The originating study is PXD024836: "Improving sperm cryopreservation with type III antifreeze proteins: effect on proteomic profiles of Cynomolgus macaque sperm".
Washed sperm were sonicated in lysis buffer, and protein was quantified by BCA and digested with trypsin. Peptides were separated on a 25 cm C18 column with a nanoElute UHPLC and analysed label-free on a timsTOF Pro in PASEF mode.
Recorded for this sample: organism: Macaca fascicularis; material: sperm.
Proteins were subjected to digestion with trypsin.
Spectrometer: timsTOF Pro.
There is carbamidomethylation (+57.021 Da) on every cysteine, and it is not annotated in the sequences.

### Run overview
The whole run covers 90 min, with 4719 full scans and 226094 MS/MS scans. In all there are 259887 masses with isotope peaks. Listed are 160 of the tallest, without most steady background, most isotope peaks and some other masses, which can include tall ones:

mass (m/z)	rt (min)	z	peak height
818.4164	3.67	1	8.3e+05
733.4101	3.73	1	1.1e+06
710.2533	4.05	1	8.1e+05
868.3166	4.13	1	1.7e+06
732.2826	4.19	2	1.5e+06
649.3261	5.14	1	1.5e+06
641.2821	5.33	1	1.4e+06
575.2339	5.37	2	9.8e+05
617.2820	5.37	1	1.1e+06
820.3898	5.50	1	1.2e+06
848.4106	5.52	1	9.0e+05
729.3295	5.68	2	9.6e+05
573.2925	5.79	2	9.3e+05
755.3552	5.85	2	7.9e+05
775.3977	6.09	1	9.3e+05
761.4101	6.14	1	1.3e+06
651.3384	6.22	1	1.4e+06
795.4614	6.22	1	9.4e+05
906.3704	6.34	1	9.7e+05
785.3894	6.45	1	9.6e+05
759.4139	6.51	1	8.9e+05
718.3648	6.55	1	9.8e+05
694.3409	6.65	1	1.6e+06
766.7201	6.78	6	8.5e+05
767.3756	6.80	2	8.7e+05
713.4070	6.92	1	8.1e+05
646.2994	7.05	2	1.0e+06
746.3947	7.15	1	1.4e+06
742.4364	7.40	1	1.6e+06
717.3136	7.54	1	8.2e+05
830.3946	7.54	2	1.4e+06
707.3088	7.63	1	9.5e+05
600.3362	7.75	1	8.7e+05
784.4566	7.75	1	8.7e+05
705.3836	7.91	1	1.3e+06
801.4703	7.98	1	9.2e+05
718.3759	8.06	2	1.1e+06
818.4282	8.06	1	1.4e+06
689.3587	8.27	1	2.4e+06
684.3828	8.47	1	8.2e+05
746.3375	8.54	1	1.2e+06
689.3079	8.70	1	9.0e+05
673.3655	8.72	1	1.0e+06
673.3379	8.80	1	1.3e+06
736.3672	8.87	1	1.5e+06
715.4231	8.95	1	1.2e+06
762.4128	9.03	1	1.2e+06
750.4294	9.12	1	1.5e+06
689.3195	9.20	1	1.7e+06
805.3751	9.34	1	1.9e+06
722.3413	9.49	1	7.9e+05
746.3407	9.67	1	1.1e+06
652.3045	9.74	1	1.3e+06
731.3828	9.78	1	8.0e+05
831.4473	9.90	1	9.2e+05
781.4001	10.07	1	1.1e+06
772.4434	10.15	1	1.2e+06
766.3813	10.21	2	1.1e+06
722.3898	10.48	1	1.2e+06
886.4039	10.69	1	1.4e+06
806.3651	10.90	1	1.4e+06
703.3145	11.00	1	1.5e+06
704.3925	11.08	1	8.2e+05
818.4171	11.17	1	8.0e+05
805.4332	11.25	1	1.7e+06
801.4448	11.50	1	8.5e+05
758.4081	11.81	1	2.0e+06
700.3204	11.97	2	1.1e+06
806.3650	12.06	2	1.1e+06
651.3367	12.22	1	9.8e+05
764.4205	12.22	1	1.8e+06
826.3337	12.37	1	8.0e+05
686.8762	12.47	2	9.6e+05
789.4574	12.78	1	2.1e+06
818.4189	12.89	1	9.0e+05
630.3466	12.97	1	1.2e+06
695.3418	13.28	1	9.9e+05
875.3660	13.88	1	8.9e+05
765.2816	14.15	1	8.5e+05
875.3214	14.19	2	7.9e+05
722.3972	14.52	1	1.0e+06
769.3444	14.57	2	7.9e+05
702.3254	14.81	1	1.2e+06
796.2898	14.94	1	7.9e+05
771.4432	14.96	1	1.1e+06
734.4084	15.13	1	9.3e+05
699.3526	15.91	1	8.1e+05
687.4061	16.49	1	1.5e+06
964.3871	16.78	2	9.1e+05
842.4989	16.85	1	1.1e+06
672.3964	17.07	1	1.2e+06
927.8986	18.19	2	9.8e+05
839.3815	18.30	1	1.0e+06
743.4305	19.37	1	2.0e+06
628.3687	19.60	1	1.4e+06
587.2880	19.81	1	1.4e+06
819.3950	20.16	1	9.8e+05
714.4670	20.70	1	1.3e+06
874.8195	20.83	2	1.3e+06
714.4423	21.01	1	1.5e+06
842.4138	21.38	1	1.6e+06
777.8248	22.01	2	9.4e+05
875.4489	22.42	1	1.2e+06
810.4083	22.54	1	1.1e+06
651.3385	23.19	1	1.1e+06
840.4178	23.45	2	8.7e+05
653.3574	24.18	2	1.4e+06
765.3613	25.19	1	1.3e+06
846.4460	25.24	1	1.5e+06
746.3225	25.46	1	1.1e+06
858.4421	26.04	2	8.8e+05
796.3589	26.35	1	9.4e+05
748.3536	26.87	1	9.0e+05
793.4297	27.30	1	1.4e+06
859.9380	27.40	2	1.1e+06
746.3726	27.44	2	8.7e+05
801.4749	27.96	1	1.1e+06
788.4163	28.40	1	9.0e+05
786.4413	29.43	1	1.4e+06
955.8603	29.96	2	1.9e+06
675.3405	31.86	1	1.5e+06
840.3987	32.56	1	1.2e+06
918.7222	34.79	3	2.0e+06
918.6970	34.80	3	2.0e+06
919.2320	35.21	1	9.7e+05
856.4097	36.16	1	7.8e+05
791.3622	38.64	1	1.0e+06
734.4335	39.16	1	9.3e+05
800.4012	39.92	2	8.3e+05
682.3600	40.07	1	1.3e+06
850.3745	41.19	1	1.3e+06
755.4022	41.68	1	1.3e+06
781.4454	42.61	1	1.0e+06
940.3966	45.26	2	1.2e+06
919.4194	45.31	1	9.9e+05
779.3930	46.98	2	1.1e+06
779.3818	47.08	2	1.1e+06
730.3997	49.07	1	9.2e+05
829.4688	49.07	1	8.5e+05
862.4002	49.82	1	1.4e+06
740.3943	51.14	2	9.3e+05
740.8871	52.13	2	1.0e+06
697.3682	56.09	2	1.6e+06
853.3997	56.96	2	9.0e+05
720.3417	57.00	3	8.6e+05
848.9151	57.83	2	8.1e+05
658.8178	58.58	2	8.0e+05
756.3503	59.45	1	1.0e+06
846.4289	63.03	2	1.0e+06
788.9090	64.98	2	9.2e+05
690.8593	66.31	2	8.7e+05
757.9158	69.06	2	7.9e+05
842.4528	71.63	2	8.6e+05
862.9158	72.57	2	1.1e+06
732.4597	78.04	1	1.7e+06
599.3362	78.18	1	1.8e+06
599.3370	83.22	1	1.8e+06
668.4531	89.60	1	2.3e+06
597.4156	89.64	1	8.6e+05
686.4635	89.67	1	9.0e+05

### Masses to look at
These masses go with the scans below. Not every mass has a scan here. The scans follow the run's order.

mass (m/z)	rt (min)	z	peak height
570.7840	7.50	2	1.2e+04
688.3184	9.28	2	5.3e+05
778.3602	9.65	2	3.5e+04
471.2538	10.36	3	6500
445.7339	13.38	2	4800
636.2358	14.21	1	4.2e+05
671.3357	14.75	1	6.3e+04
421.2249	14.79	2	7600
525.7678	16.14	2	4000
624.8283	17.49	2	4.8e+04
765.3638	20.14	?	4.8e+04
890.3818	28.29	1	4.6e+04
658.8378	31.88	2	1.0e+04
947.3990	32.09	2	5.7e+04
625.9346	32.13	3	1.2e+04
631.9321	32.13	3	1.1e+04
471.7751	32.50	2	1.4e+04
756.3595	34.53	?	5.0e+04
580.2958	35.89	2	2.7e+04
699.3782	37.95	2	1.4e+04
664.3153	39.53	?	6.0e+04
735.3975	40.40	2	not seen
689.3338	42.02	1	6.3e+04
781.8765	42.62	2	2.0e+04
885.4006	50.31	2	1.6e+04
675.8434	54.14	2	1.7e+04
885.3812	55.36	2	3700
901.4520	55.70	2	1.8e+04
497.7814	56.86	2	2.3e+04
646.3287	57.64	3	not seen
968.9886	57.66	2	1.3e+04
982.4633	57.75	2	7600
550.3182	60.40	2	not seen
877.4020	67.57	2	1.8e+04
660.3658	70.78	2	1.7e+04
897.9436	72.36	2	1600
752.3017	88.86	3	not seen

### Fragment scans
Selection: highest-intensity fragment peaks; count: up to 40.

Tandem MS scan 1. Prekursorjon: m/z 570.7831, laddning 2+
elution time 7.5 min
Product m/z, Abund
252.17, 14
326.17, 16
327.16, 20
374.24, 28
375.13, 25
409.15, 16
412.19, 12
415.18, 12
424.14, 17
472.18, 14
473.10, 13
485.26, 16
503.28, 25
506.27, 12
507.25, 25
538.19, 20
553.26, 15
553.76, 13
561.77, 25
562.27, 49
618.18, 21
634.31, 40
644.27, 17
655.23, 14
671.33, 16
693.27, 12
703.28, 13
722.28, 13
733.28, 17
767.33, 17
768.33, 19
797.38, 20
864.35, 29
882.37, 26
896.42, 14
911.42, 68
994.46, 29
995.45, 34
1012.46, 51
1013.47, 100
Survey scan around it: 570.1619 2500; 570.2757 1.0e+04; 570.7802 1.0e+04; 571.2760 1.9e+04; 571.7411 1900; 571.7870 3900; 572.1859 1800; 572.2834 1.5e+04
Identified fragments: 374.24 is y_3+, 503.28 is y_4+, 634.31 is y_5+, 797.38 is y_6+, 911.42 is y_7+, 1012.46 is y_8+, 507.25 is b_4+, 767.33 is b_6+, 994.46 is b_8+, 485.26 is y_4-H2O+, 995.45 is y_8-NH3+, 326.17 is b_3-H2O+, 327.16 is b_3-NH3+, 864.35 is b_7-NH3+, 561.77 is precursor-H2O++, 562.27 is precursor-NH3++, 409.15 is int. NYM, 538.19 is int. NYME
Match: KTNYMENLK
How sure: 99%

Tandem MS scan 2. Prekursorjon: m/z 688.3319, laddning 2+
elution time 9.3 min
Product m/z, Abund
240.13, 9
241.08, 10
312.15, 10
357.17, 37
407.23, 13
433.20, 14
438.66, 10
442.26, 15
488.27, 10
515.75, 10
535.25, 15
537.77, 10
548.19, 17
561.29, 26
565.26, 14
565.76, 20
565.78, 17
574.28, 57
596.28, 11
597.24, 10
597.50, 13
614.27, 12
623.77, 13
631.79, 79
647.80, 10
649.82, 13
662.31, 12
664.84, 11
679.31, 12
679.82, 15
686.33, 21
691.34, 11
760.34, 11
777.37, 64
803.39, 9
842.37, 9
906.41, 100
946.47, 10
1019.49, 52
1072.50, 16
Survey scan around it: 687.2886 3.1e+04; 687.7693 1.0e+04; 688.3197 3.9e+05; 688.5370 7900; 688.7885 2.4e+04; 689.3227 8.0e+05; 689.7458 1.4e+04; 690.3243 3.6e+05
Identified fragments: 433.20 is y_3+, 561.29 is y_4+, 777.37 is y_6+, 906.41 is y_7+, 1019.49 is y_8+, 574.28 is y_9++, 631.79 is y_10++, 357.17 is b_3+, 686.33 is b_6+, 1072.50 is b_9+, 760.34 is y_6-NH3+, 565.26 is y_9-H2O++, 565.76 is y_9-NH3++, 679.82 is precursor-NH3++
Match: LDQLESEKEER
How sure: 99%

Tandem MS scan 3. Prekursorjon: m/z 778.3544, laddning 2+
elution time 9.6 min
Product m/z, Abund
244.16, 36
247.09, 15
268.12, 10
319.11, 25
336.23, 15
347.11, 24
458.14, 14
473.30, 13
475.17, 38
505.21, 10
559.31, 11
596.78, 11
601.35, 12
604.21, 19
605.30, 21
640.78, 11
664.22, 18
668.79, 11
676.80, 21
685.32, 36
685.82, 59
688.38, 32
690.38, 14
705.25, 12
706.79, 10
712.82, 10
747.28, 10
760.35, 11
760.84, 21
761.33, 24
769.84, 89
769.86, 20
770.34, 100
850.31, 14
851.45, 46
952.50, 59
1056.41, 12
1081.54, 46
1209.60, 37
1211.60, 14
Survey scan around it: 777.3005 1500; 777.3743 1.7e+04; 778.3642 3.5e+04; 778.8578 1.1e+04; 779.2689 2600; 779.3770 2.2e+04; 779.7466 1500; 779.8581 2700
Identified fragments: 244.16 is y_2+, 473.30 is y_4+, 688.38 is y_6+, 851.45 is y_7+, 952.50 is y_8+, 1081.54 is y_9+, 1209.60 is y_10+, 605.30 is y_10++, 685.32 is y_11++, 347.11 is b_2+, 475.17 is b_3+, 604.21 is b_4+, 596.78 is y_10-NH3++, 676.80 is y_11-NH3++, 458.14 is b_3-NH3+, 850.31 is b_6-H2O+, 319.11 is a_2+, 769.84 is precursor-NH3++, 685.82 is y_11++ M+1, 770.34 is precursor-NH3++ M+1
Match: WCQETYSQTKPK
How sure: 99%

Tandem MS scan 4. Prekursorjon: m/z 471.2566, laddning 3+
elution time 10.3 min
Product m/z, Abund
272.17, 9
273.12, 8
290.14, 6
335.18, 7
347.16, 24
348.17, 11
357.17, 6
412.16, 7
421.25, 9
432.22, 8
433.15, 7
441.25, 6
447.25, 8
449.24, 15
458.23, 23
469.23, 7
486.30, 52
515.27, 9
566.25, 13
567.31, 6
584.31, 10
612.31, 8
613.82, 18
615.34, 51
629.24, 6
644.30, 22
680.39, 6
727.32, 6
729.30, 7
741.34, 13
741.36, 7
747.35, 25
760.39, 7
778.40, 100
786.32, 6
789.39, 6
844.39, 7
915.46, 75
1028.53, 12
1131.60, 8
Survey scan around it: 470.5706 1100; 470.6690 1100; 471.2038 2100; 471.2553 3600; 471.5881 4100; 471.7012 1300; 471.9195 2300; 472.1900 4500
Identified fragments: 272.17 is y_2+, 486.30 is y_4+, 615.34 is y_5+, 778.40 is y_6+, 915.46 is y_7+, 458.23 is y_7++, 613.82 is y_10++, 760.39 is y_6-H2O+, 449.24 is int. PTIH
Match: GKPTIHYETLPR
How sure: 90%

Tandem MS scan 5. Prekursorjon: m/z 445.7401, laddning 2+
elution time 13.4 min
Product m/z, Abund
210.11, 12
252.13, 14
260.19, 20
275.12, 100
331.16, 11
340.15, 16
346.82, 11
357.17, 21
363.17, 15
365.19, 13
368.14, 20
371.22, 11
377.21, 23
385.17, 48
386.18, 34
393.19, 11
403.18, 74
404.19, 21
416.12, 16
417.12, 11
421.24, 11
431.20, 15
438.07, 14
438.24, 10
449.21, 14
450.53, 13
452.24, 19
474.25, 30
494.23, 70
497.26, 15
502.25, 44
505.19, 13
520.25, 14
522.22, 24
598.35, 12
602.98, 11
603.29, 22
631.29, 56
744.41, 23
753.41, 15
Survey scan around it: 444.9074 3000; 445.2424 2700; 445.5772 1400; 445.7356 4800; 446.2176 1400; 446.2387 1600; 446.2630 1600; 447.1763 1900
Identified fragments: 260.19 is y_2+, 753.41 is y_6+, 377.21 is y_6++, 275.12 is b_2+, 403.18 is b_3+, 502.25 is b_4+, 631.29 is b_5+, 371.22 is y_3-H2O+, 598.35 is y_5-H2O+, 385.17 is b_3-H2O+, 474.25 is a_4+, 603.29 is a_5+, 357.17 is int. QVE, 365.19 is int. HQV, 494.23 is int. HQVE
Match: HHQVEIK
How sure: 90%

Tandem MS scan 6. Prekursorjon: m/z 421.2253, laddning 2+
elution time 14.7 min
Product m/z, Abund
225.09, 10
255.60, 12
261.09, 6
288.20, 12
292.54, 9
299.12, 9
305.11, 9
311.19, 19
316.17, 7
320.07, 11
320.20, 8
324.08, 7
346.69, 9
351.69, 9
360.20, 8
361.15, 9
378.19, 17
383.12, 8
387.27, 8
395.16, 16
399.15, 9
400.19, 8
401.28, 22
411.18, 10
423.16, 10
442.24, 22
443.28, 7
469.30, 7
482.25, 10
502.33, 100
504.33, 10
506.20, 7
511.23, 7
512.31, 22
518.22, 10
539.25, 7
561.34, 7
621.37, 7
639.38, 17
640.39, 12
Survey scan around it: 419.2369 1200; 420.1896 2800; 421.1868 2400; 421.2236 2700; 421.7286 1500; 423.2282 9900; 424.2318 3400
Identified fragments: 288.20 is y_2+, 401.28 is y_3+, 502.33 is y_4+, 320.20 is y_5++, 311.19 is y_5-H2O++, 423.16 is b_4-H2O+
Match: SDHTLLR
How sure: 95%

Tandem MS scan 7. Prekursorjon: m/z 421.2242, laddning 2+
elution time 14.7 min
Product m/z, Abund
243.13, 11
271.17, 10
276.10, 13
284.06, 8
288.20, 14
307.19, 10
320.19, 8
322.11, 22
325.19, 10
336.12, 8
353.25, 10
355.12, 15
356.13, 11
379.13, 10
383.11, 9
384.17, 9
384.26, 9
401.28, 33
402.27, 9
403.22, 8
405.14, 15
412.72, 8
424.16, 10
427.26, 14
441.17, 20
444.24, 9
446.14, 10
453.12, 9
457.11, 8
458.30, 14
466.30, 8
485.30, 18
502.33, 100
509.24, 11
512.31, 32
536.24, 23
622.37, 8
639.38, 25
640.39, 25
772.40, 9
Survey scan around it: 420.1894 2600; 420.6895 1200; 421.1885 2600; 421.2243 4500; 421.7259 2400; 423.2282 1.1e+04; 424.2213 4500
The same precursor as scan 6 and at about the same time. The peaks in common include scan 6's y_2+, y_3+, y_4+ and y_5++.
Identified fragments: 288.20 is y_2+, 401.28 is y_3+, 502.33 is y_4+, 639.38 is y_5+, 320.19 is y_5++, 441.17 is b_4+, 271.17 is y_2-NH3+, 384.26 is y_3-NH3+, 485.30 is y_4-NH3+, 322.11 is b_3-H2O+, 536.24 is b_5-H2O+
Match: SDHTLLR
How sure: 95%

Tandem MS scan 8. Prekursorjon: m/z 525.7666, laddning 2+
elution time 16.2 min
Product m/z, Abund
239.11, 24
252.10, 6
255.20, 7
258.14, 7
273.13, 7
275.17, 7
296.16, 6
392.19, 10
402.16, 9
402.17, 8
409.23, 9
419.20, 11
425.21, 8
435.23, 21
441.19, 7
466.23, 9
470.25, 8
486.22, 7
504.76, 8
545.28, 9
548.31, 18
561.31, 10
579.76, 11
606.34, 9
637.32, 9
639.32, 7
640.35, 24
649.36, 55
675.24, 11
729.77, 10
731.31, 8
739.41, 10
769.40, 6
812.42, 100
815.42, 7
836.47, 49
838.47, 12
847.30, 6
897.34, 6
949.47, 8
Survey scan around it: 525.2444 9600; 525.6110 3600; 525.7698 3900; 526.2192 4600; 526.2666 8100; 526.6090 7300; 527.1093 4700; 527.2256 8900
Identified fragments: 435.23 is y_3+, 548.31 is y_4+, 649.36 is y_5+, 812.42 is y_6+, 949.47 is y_7+, 239.11 is b_2+, 402.17 is b_3+, 466.23 is y_7-H2O++
Match: THYTIYPR
How sure: 95%

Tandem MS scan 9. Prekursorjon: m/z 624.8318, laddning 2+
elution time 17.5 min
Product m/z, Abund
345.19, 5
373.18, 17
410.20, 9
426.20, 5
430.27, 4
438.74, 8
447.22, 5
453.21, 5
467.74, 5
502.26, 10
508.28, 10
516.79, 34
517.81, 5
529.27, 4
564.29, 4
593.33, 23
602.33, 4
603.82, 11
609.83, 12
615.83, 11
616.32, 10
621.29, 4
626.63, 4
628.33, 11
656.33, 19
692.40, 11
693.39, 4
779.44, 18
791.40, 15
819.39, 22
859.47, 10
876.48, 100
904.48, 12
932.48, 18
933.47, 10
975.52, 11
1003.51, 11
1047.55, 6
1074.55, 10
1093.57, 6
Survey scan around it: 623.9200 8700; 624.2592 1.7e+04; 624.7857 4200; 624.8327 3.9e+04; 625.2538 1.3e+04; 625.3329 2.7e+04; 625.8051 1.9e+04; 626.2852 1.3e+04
Identified fragments: 430.27 is y_4+, 593.33 is y_5+, 692.40 is y_6+, 779.44 is y_7+, 876.48 is y_8+, 438.74 is y_8++, 516.79 is y_9++, 373.18 is b_3+, 656.33 is b_6+, 819.39 is b_7+, 410.20 is b_7++, 932.48 is b_8+, 1003.51 is b_9+, 502.26 is b_9++, 1074.55 is b_10+, 859.47 is y_8-NH3+, 508.28 is y_9-NH3++, 453.21 is b_4-NH3+, 529.27 is b_10-NH3++, 345.19 is a_3+, 628.33 is a_6+, 791.40 is a_7+, 904.48 is a_8+, 975.52 is a_9+, 615.83 is precursor-H2O++, 616.32 is precursor-NH3++, 447.22 is int. PSVY
Match: SERPSVYLAAR
How sure: 99%

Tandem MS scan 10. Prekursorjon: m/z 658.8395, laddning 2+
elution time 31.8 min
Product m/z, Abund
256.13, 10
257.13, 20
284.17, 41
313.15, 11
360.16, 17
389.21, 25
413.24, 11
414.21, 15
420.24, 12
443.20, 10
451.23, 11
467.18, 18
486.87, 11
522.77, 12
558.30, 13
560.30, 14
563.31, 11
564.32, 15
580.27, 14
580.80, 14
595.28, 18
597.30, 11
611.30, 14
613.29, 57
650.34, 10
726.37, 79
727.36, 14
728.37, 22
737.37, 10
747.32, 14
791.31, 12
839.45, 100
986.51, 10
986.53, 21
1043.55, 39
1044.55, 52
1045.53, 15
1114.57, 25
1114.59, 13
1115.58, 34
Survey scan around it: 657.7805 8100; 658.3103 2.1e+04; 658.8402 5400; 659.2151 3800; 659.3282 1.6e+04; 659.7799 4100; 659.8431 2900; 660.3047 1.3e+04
Identified fragments: 284.17 is y_2+, 613.29 is y_5+, 726.37 is y_6+, 839.45 is y_7+, 420.24 is y_7++, 986.53 is y_8+, 1043.55 is y_9+, 1114.59 is y_10+, 595.28 is y_5-H2O+, 313.15 is b_4-H2O+, 650.34 is precursor-NH3++, 389.21 is int. AGFI
Match: TTAGFIIEAEHK
How sure: 99%

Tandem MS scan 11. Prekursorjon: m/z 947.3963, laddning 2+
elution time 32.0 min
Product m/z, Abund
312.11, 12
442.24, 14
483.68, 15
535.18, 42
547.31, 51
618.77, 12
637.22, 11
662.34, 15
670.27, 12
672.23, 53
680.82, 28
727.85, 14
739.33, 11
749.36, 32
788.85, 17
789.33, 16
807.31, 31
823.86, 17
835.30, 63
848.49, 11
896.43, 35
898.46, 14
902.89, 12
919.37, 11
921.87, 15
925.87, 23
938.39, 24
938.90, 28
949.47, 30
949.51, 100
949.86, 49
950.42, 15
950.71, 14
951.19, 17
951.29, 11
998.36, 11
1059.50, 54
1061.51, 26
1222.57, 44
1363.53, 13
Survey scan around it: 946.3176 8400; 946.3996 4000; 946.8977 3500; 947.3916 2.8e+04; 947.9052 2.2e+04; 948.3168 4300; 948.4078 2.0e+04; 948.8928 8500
Identified fragments: 547.31 is y_5+, 662.34 is y_6+, 749.36 is y_7+, 896.43 is y_8+, 1059.50 is y_9+, 1222.57 is y_10+, 823.86 is y_14++, 535.18 is b_5+, 672.23 is b_6+, 835.30 is b_7+, 998.36 is b_8+, 938.39 is precursor-H2O++, 938.90 is precursor-NH3++
Match: SCATDHYYFSDLTTGR
How sure: 99%

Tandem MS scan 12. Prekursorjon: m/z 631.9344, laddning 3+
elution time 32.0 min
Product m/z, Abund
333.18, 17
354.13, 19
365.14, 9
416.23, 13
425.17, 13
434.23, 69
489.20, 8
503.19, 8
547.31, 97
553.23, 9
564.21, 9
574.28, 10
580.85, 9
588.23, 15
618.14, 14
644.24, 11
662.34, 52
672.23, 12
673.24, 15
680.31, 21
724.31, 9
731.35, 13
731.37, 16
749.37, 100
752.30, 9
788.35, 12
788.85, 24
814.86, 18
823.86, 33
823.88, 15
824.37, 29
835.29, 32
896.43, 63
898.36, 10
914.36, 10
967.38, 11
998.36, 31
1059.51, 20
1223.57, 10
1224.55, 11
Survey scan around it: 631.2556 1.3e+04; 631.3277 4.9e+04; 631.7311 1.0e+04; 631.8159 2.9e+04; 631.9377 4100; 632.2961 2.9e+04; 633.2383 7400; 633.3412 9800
The same neutral mass as scan 11, at another charge and at about the same time. Shared peaks include that scan's b_7+, b_8+, y_5+, y_6+, y_7+, y_8+, y_9+ and y_14++.
Identified fragments: 333.18 is y_3+, 434.23 is y_4+, 547.31 is y_5+, 662.34 is y_6+, 749.37 is y_7+, 896.43 is y_8+, 1059.51 is y_9+, 680.31 is y_11++, 788.35 is y_13++, 823.88 is y_14++, 672.23 is b_6+, 835.29 is b_7+, 998.36 is b_8+, 416.23 is y_4-H2O+, 731.37 is y_7-H2O+, 814.86 is y_14-H2O++, 564.21 is b_9-H2O++, 425.17 is int. ATDH
Match: SCATDHYYFSDLTTGR
How sure: 99%

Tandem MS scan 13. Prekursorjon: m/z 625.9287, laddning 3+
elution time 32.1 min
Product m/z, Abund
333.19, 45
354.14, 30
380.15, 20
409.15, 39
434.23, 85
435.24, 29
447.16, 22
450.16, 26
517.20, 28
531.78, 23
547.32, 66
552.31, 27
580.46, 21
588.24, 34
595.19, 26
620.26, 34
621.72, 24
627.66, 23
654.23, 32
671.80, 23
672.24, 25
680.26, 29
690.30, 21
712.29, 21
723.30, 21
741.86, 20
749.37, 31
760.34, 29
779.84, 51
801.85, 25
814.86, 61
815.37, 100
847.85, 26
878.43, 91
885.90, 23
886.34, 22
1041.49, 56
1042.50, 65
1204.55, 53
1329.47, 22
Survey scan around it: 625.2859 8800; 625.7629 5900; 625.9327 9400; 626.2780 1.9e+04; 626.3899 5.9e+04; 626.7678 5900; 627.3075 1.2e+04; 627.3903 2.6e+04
Identified fragments: 333.19 is y_3+, 434.23 is y_4+, 547.32 is y_5+, 878.43 is y_8+, 1041.49 is y_9+, 1204.55 is y_10+, 814.86 is y_14++, 672.24 is b_6+, 1329.47 is b_11+, 654.23 is b_6-H2O+, 409.15 is b_7-H2O++, 620.26 is precursor-NH3+++, 517.20 is int. TDHY
Match: SCATDHYYFS[-18.0106]DLTTGR
How sure: 15%
Also possible: SCATDHYYFSD[-18.0106]LTTGR (prob. 10%)

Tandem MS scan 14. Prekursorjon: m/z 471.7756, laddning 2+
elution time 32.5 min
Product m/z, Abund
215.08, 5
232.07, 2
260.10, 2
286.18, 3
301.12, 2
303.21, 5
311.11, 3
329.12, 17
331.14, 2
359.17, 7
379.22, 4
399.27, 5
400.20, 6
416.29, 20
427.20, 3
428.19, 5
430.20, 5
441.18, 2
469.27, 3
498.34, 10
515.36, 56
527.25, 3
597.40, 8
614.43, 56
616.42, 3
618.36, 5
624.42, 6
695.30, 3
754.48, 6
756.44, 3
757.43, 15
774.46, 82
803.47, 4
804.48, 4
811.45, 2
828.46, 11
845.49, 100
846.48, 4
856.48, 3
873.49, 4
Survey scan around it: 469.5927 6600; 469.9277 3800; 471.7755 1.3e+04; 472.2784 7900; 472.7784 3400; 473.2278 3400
Identified fragments: 303.21 is y_2+, 416.29 is y_3+, 515.36 is y_4+, 614.43 is y_5+, 774.46 is y_6+, 845.49 is y_7+, 329.12 is b_3+, 428.19 is b_4+, 527.25 is b_5+, 286.18 is y_2-NH3+, 399.27 is y_3-NH3+, 498.34 is y_4-NH3+, 597.40 is y_5-NH3+, 757.43 is y_6-NH3+, 379.22 is y_6-NH3++, 828.46 is y_7-NH3+, 311.11 is b_3-H2O+, 301.12 is a_3+, 400.20 is a_4+, 260.10 is int. CV, 331.14 is int. ACV, 359.17 is int. CVV
Match: PACVVLKR
How sure: 99%

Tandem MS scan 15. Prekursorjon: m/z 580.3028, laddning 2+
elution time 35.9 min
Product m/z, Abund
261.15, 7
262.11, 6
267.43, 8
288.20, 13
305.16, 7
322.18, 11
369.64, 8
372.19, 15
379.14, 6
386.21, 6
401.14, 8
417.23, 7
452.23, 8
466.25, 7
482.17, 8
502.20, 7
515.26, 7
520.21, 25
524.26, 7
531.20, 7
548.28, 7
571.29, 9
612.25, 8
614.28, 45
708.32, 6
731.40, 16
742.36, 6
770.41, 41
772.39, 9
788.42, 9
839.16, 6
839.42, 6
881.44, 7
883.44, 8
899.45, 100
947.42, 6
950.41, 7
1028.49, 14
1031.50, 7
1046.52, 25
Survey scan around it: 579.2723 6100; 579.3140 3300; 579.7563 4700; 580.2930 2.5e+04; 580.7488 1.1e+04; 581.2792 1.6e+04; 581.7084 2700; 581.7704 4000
Identified fragments: 288.20 is y_2+, 731.40 is y_6+, 788.42 is y_7+, 899.45 is y_8+, 1046.52 is y_9+, 261.15 is b_2+, 372.19 is b_3+, 770.41 is y_7-H2O+, 881.44 is y_8-H2O+, 515.26 is y_9-NH3++, 571.29 is precursor-H2O++
Match: IFE[-18.0106]GTNDILR
How sure: 30%

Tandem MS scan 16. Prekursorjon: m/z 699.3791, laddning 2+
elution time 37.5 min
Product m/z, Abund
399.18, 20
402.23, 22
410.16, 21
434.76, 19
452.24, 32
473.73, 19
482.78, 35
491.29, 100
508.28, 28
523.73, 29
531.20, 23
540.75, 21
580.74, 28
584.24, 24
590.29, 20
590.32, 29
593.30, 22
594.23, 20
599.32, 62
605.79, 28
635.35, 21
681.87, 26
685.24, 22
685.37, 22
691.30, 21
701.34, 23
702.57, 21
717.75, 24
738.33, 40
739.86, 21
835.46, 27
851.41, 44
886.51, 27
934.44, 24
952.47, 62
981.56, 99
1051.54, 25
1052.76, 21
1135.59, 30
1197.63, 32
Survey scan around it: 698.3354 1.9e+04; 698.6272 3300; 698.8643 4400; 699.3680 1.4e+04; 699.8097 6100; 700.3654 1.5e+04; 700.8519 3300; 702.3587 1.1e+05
Identified fragments: 981.56 is y_9+, 491.29 is y_9++, 1197.63 is y_11+, 599.32 is y_11++, 738.33 is b_7+, 952.47 is b_9+, 1051.54 is b_10+, 482.78 is y_9-NH3++, 590.32 is y_11-H2O++, 399.18 is b_4-H2O+, 934.44 is b_9-H2O+, 635.35 is int. PHSTLV
Match: SLSEPHSTLVTVK
How sure: 65%

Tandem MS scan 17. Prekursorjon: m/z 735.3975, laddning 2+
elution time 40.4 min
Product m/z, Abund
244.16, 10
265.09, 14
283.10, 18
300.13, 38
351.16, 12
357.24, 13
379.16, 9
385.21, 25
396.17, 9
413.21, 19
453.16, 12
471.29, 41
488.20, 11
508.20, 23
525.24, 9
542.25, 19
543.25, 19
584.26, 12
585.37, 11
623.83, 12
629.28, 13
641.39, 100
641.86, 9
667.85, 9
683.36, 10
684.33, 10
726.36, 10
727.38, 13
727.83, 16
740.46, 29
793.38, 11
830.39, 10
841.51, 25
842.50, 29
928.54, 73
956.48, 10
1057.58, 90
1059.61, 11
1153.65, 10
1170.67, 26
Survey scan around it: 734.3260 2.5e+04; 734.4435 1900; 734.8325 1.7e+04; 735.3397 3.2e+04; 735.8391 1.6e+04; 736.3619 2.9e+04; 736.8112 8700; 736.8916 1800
Identified fragments: 244.16 is y_2+, 357.24 is y_3+, 471.29 is y_4+, 641.39 is y_6+, 740.46 is y_7+, 841.51 is y_8+, 928.54 is y_9+, 1057.58 is y_10+, 1170.67 is y_11+, 300.13 is b_3+, 413.21 is b_4+, 542.25 is b_5+, 629.28 is b_6+, 1153.65 is y_11-NH3+, 283.10 is b_3-NH3+, 385.21 is a_4+
Match: GNQLESTVGINLPK
How sure: 99%

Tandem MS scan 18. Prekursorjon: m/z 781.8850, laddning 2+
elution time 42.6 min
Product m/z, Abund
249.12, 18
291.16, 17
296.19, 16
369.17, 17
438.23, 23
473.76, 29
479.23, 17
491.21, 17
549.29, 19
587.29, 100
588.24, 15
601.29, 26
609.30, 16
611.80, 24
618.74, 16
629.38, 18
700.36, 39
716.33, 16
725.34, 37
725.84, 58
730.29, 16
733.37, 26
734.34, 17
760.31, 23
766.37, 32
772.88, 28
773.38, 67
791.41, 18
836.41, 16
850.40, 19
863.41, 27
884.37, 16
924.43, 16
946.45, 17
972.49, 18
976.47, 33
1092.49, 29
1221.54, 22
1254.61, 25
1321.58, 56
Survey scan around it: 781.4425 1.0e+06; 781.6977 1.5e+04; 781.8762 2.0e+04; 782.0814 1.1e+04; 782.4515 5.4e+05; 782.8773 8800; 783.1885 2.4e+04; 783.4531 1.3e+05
Identified fragments: 291.16 is y_3+, 438.23 is y_4+, 601.29 is y_5+, 700.36 is y_6+, 976.47 is y_8+, 1321.58 is y_11+, 725.34 is y_12++, 587.29 is b_5+, 863.41 is b_7+, 716.33 is y_12-H2O++, 1254.61 is b_10-H2O+, 772.88 is precursor-H2O++, 773.38 is precursor-NH3++, 491.21 is int. DFEV, 725.84 is y_12++ M+1
Match: LKTEDFEVYFSGK
How sure: 99%

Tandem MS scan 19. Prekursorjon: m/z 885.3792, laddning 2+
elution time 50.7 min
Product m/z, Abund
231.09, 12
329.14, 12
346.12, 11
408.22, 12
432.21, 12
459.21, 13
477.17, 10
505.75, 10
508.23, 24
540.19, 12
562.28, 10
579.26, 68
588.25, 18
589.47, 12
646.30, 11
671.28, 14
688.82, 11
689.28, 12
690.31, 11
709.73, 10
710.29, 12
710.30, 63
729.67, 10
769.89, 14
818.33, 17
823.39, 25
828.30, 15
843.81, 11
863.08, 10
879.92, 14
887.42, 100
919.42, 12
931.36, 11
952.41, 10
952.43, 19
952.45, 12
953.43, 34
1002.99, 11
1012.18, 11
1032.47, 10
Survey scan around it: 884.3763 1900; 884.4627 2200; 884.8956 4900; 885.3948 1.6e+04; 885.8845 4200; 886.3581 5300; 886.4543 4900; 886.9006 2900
Identified fragments: 508.23 is y_3+, 579.26 is y_4+, 710.30 is y_5+, 823.39 is y_6+, 952.45 is y_7+, 459.21 is b_4+, 588.25 is b_5+, 689.28 is b_6+, 818.33 is b_7+, 646.30 is y_5-CH4SO+, 671.28 is b_6-H2O+, 346.12 is int. SEE
Match: LSEEETEELMAWM[+15.9949]R
How sure: 98%

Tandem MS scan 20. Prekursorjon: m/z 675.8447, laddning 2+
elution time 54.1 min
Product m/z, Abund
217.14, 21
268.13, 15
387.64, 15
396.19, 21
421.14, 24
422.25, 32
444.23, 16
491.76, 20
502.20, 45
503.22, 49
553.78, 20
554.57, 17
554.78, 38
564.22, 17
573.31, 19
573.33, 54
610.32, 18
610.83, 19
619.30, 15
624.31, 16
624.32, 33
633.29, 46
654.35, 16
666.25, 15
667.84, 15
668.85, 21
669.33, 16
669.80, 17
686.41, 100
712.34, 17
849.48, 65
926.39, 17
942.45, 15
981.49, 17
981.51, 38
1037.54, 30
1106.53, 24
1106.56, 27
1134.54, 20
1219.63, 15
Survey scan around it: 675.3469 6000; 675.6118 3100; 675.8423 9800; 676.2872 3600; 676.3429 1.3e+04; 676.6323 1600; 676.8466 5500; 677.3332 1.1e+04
Identified fragments: 573.33 is y_5+, 686.41 is y_6+, 849.48 is y_7+, 1037.54 is y_9+, 1106.56 is y_10+, 553.78 is y_10++, 1219.63 is y_11+, 610.32 is y_11++, 502.20 is b_5+, 217.14 is a_2+
Match: MIS[-18.0106]GMYLGEIVR
How sure: 90%

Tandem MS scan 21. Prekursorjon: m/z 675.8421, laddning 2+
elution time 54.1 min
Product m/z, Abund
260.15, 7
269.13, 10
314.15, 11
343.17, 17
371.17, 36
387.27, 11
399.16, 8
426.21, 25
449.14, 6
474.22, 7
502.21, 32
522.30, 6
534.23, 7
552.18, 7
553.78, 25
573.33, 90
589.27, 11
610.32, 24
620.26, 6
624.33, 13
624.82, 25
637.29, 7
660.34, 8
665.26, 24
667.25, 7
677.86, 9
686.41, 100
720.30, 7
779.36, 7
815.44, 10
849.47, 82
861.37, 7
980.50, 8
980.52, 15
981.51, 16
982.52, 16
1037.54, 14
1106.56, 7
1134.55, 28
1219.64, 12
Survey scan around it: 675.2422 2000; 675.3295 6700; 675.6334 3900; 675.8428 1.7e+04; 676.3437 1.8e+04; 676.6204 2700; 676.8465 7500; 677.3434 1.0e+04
The same precursor as scan 20 and at about the same time. The peaks in common include that scan's y_5+, y_6+, y_7+, y_9+, y_10+, y_10++, y_11+ and y_11++.
Identified fragments: 387.27 is y_3+, 573.33 is y_5+, 686.41 is y_6+, 849.47 is y_7+, 980.52 is y_8+, 1037.54 is y_9+, 1106.56 is y_10+, 553.78 is y_10++, 1219.64 is y_11+, 610.32 is y_11++, 314.15 is b_3+, 371.17 is b_4+, 502.21 is b_5+, 665.26 is b_6+, 343.17 is a_4+, 474.22 is a_5+
Match: MIS[-18.0106]GMYLGEIVR
How sure: 90%

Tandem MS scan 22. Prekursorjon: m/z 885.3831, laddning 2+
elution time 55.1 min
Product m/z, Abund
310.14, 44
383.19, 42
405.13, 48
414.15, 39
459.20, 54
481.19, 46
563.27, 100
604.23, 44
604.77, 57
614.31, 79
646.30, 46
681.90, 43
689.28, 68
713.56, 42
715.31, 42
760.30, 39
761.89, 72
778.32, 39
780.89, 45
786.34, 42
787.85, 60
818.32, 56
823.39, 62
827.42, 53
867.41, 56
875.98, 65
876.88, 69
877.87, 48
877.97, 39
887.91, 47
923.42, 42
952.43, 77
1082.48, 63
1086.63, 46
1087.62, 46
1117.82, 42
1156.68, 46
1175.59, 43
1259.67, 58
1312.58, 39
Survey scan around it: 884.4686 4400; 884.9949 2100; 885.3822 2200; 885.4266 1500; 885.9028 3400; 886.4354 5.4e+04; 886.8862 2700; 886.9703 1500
Same precursor as scan 19, but 4 min later. A modification may sit on another residue here, which would move the fragments between the two sites. Shared peaks include scan 19's b_4+, y_6+ and y_7+.
Identified fragments: 563.27 is y_4+, 823.39 is y_6+, 952.43 is y_7+, 459.20 is b_4+, 876.88 is precursor-NH3++
Match: LSEEETEELM[+15.9949]AWMR
How sure: 85%

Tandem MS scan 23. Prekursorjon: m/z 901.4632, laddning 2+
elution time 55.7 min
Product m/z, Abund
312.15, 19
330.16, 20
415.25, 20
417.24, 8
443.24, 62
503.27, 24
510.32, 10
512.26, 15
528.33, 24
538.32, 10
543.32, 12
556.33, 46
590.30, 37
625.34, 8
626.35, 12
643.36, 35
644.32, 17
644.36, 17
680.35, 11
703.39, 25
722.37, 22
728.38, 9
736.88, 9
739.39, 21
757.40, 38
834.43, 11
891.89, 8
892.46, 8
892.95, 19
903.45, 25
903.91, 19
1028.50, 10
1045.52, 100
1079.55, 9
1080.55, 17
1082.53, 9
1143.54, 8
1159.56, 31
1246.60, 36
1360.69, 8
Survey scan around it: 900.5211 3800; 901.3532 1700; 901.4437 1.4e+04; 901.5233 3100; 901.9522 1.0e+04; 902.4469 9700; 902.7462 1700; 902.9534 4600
Identified fragments: 503.27 is y_4+, 590.30 is y_5+, 703.39 is y_6+, 834.43 is y_7+, 1045.52 is y_9+, 1159.56 is y_10+, 1246.60 is y_11+, 680.35 is y_12++, 736.88 is y_13++, 330.16 is b_3+, 443.24 is b_4+, 556.33 is b_5+, 643.36 is b_6+, 757.40 is b_7+, 1028.50 is y_9-NH3+, 728.38 is y_13-NH3++, 312.15 is b_3-H2O+, 538.32 is b_5-H2O+, 625.34 is b_6-H2O+, 739.39 is b_7-H2O+, 1082.53 is b_10-NH3+, 415.25 is a_4+, 528.33 is a_5+, 892.46 is precursor-H2O++, 892.95 is precursor-NH3++
Match: LSELLSNPNMLSNELK
How sure: 99%

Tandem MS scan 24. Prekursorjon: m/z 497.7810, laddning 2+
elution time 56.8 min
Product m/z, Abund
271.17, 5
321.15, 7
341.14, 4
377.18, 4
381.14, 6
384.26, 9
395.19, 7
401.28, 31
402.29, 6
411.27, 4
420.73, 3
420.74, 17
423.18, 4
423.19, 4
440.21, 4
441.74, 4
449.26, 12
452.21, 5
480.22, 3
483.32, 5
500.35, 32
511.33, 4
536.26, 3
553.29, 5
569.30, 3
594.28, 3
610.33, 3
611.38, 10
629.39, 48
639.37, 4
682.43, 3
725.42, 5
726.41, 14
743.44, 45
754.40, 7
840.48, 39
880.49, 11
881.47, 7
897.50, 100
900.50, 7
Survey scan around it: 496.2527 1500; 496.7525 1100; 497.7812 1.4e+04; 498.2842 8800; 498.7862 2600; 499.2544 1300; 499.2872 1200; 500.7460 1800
Identified fragments: 401.28 is y_3+, 500.35 is y_4+, 629.39 is y_5+, 743.44 is y_6+, 840.48 is y_7+, 420.74 is y_7++, 897.50 is y_8+, 449.26 is y_8++, 594.28 is b_6+, 271.17 is y_2-NH3+, 384.26 is y_3-NH3+, 483.32 is y_4-NH3+, 611.38 is y_5-H2O+, 725.42 is y_6-H2O+, 726.41 is y_6-NH3+, 341.14 is int. PNE, 440.21 is int. PNEV, 553.29 is int. PNEVL
Match: PGPNEVLLR
How sure: 99%

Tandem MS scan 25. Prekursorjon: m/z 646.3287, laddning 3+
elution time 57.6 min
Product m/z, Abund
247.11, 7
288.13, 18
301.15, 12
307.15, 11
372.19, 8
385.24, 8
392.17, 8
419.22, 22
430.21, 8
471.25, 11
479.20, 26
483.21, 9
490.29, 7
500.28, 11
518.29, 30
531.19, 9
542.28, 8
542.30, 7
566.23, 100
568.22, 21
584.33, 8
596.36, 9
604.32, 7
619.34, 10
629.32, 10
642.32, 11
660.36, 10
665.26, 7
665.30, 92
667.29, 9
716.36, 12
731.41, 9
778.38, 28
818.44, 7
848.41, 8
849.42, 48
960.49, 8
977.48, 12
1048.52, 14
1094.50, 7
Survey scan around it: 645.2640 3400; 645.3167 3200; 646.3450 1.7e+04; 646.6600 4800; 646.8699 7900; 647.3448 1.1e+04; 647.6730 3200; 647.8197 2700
Identified fragments: 392.17 is y_3+, 479.20 is y_4+, 566.23 is y_5+, 665.30 is y_6+, 778.38 is y_7+, 849.42 is y_8+, 977.48 is y_9+, 1048.52 is y_10+, 419.22 is b_4+, 518.29 is b_5+, 619.34 is b_6+, 818.44 is b_8+, 960.49 is b_10+, 288.13 is b_3-H2O+, 500.28 is b_5-H2O+, 490.29 is a_5+, 301.15 is int. TQA, 372.19 is int. TQAA
Match: GTFLVTQAAAQALVSSGCR
How sure: 99%

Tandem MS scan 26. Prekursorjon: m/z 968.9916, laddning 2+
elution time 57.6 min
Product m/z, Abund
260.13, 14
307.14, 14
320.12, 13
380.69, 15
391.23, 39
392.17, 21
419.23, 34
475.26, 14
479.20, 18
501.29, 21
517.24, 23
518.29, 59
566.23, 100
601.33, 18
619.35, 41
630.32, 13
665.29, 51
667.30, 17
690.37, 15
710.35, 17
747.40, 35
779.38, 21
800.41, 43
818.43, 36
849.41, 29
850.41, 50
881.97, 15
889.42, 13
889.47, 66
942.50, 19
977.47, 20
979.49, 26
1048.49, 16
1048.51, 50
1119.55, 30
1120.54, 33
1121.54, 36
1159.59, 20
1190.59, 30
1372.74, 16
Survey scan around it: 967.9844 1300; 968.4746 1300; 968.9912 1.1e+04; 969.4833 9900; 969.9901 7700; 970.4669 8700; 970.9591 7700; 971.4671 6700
Same neutral mass as scan 25, at another charge and at about the same time. Recurring here: that scan's b_8+, y_3+, y_4+, y_5+, y_6+, y_8+, y_9+ and y_10+.
Identified fragments: 392.17 is y_3+, 479.20 is y_4+, 566.23 is y_5+, 665.29 is y_6+, 849.41 is y_8+, 977.47 is y_9+, 1048.51 is y_10+, 1119.55 is y_11+, 1190.59 is y_12+, 710.35 is y_14++, 419.23 is b_4+, 518.29 is b_5+, 619.35 is b_6+, 747.40 is b_7+, 818.43 is b_8+, 889.47 is b_9+, 1159.59 is b_12+, 601.33 is b_6-H2O+, 800.41 is b_8-H2O+, 942.50 is b_10-H2O+, 391.23 is a_4+
Match: GTFLVTQAAAQALVSSGCR
How sure: 99%

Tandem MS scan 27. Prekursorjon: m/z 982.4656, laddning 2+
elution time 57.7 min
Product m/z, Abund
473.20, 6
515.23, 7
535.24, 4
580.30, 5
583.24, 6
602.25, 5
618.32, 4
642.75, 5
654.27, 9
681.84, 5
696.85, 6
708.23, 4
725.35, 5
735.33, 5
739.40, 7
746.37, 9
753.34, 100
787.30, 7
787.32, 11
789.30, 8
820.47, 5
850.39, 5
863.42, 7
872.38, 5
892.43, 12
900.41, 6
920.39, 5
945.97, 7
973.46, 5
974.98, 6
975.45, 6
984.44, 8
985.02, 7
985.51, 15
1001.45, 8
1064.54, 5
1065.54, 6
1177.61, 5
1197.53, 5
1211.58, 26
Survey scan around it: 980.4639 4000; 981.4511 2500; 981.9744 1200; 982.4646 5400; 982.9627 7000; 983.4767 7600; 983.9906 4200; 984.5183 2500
Identified fragments: 473.20 is y_4+, 602.25 is y_5+, 787.32 is y_7+, 900.41 is y_8+, 1001.45 is y_9+, 1211.58 is y_11+, 583.24 is b_5+, 654.27 is b_6+, 753.34 is b_7+, 850.39 is b_8+, 1064.54 is b_10+, 1177.61 is b_11+, 681.84 is b_13++, 746.37 is b_14++, 863.42 is b_16++, 984.44 is y_9-NH3+, 735.33 is b_7-H2O+, 580.30 is b_11-H2O++, 725.35 is a_7+, 973.46 is precursor-H2O++, 1065.54 is b_10+ M+1
Match: THTQDAVPLTLGQEFSGY
How sure: 99%

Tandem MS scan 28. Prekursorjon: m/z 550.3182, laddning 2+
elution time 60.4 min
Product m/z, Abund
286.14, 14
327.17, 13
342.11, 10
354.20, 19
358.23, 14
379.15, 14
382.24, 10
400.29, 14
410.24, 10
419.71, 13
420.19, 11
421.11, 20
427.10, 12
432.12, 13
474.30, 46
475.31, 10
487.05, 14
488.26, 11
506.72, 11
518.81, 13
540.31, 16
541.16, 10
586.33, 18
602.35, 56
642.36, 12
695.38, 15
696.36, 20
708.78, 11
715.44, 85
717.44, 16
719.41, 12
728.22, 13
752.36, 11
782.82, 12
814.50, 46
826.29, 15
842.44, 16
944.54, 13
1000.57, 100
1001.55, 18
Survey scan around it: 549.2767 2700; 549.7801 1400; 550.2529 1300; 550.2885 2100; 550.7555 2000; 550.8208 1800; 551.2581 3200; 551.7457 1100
Identified fragments: 474.30 is y_4+, 602.35 is y_5+, 715.44 is y_6+, 358.23 is y_6++, 814.50 is y_7+, 1000.57 is y_9+, 286.14 is b_3+
Match: VGEVLQSVLR
How sure: 99%

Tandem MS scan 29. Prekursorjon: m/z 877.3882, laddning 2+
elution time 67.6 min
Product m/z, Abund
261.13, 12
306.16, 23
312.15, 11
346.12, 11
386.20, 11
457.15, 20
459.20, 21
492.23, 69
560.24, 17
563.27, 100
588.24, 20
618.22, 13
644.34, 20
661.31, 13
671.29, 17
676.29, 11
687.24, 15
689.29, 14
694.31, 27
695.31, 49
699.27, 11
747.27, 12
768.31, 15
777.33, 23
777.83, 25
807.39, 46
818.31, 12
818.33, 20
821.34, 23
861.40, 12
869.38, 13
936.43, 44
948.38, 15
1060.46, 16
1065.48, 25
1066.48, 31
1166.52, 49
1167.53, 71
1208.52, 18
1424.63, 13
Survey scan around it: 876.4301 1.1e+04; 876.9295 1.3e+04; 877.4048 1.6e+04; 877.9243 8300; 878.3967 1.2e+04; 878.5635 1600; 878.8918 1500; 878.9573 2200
Relative to scan 19, the neutral mass is about 15.98 Da lighter. Recurring here: that scan's b_4+, b_5+, b_6+ and b_7+. Moved by the same mass: that scan's y_3+ to 492.23, y_4+ to 563.27, y_5+ to 694.31, y_6+ to 807.39.
Identified fragments: 306.16 is y_2+, 492.23 is y_3+, 563.27 is y_4+, 694.31 is y_5+, 807.39 is y_6+, 936.43 is y_7+, 1065.48 is y_8+, 1166.52 is y_9+, 1424.63 is y_11+, 777.33 is y_12++, 459.20 is b_4+, 588.24 is b_5+, 689.29 is b_6+, 818.33 is b_7+, 1060.46 is b_9+, 768.31 is y_12-H2O++, 312.15 is b_3-H2O+, 671.29 is b_6-H2O+, 346.12 is int. SEE, 777.83 is y_12++ M+1, 1066.48 is y_8+ M+1, 1167.53 is y_9+ M+1
Match: LSEEETEELMAWMR
How sure: 99%

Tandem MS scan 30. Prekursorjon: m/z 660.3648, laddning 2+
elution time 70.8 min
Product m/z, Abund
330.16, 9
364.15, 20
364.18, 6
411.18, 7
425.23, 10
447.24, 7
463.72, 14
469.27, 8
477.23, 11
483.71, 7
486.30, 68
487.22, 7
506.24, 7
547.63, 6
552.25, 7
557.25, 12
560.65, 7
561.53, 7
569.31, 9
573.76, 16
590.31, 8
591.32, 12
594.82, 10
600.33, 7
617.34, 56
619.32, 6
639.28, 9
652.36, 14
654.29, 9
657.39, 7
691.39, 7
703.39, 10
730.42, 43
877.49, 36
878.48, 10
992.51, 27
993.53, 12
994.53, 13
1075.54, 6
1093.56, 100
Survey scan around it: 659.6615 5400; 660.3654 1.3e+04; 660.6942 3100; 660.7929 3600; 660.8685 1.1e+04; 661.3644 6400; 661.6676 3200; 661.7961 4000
Identified fragments: 486.30 is y_4+, 617.34 is y_5+, 730.42 is y_6+, 877.49 is y_7+, 992.51 is y_8+, 1093.56 is y_9+, 703.39 is b_6+, 469.27 is y_4-NH3+, 1075.54 is y_9-H2O+, 594.82 is y_10-H2O++, 425.23 is b_4-H2O+, 330.16 is int. ITD, 364.15 is int. TDF
Match: IITDFLMPLTR
How sure: 99%

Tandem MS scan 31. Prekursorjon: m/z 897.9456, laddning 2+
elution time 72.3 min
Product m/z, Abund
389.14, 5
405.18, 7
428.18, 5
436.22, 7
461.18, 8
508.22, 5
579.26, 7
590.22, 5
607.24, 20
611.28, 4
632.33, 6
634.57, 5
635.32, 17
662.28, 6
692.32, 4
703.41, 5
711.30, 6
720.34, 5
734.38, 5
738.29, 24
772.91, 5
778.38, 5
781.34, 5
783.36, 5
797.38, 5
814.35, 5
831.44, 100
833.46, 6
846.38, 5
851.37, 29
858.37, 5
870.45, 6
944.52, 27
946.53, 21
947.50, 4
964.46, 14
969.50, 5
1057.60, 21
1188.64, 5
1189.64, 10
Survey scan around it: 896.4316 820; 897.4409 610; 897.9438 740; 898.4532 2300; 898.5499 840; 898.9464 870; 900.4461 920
Identified fragments: 436.22 is y_3+, 635.32 is y_6+, 734.38 is y_7+, 831.44 is y_8+, 944.52 is y_9+, 1057.60 is y_10+, 1188.64 is y_11+, 607.24 is b_5+, 738.29 is b_6+, 851.37 is b_7+, 964.46 is b_8+, 590.22 is b_5-NH3+, 579.26 is a_5+, 389.14 is int. MQE
Match: AMQEFMILPVGAANFR
How sure: 90%

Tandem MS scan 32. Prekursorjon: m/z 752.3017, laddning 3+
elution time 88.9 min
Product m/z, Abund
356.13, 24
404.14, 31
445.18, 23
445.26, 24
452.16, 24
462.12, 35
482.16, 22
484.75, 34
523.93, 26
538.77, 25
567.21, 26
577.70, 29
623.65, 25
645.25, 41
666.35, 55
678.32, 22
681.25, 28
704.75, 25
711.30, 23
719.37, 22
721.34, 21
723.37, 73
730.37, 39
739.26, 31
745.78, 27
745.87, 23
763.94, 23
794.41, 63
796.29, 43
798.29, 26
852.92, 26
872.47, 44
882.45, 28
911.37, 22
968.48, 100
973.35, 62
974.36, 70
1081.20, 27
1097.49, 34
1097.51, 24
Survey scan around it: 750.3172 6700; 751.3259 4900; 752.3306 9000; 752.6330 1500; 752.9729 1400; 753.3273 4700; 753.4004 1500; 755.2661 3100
Identified fragments: no ion series assigned
Match: no peptide assigned

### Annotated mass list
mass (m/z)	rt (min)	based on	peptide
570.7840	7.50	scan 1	KTNYMENLK
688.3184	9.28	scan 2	LDQLESEKEER
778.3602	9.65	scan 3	WCQETYSQTKPK
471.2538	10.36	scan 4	GKPTIHYETLPR
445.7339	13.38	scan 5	HHQVEIK
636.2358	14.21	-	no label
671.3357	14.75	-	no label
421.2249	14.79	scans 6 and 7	SDHTLLR
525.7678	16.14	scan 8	THYTIYPR
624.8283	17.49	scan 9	SERPSVYLAAR
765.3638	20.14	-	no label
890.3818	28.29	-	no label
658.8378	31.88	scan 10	TTAGFIIEAEHK
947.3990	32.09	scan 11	SCATDHYYFSDLTTGR
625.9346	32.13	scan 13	SCATDHYYFS[-18.0106]DLTTGR (only a guess)
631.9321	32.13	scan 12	SCATDHYYFSDLTTGR
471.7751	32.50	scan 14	PACVVLKR
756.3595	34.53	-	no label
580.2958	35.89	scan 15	IFE[-18.0106]GTNDILR (only a guess)
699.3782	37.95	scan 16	SLSEPHSTLVTVK (uncertain)
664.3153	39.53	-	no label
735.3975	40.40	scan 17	GNQLESTVGINLPK
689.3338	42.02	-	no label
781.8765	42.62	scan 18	LKTEDFEVYFSGK
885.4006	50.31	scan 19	LSEEETEELMAWM[+15.9949]R
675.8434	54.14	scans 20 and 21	MIS[-18.0106]GMYLGEIVR
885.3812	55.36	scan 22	LSEEETEELM[+15.9949]AWMR
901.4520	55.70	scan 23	LSELLSNPNMLSNELK
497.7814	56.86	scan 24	PGPNEVLLR
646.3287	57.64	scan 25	GTFLVTQAAAQALVSSGCR
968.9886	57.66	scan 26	GTFLVTQAAAQALVSSGCR
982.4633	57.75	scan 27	THTQDAVPLTLGQEFSGY
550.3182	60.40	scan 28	VGEVLQSVLR
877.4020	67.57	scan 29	LSEEETEELMAWMR
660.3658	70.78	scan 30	IITDFLMPLTR
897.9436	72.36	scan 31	AMQEFMILPVGAANFR
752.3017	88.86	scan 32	no label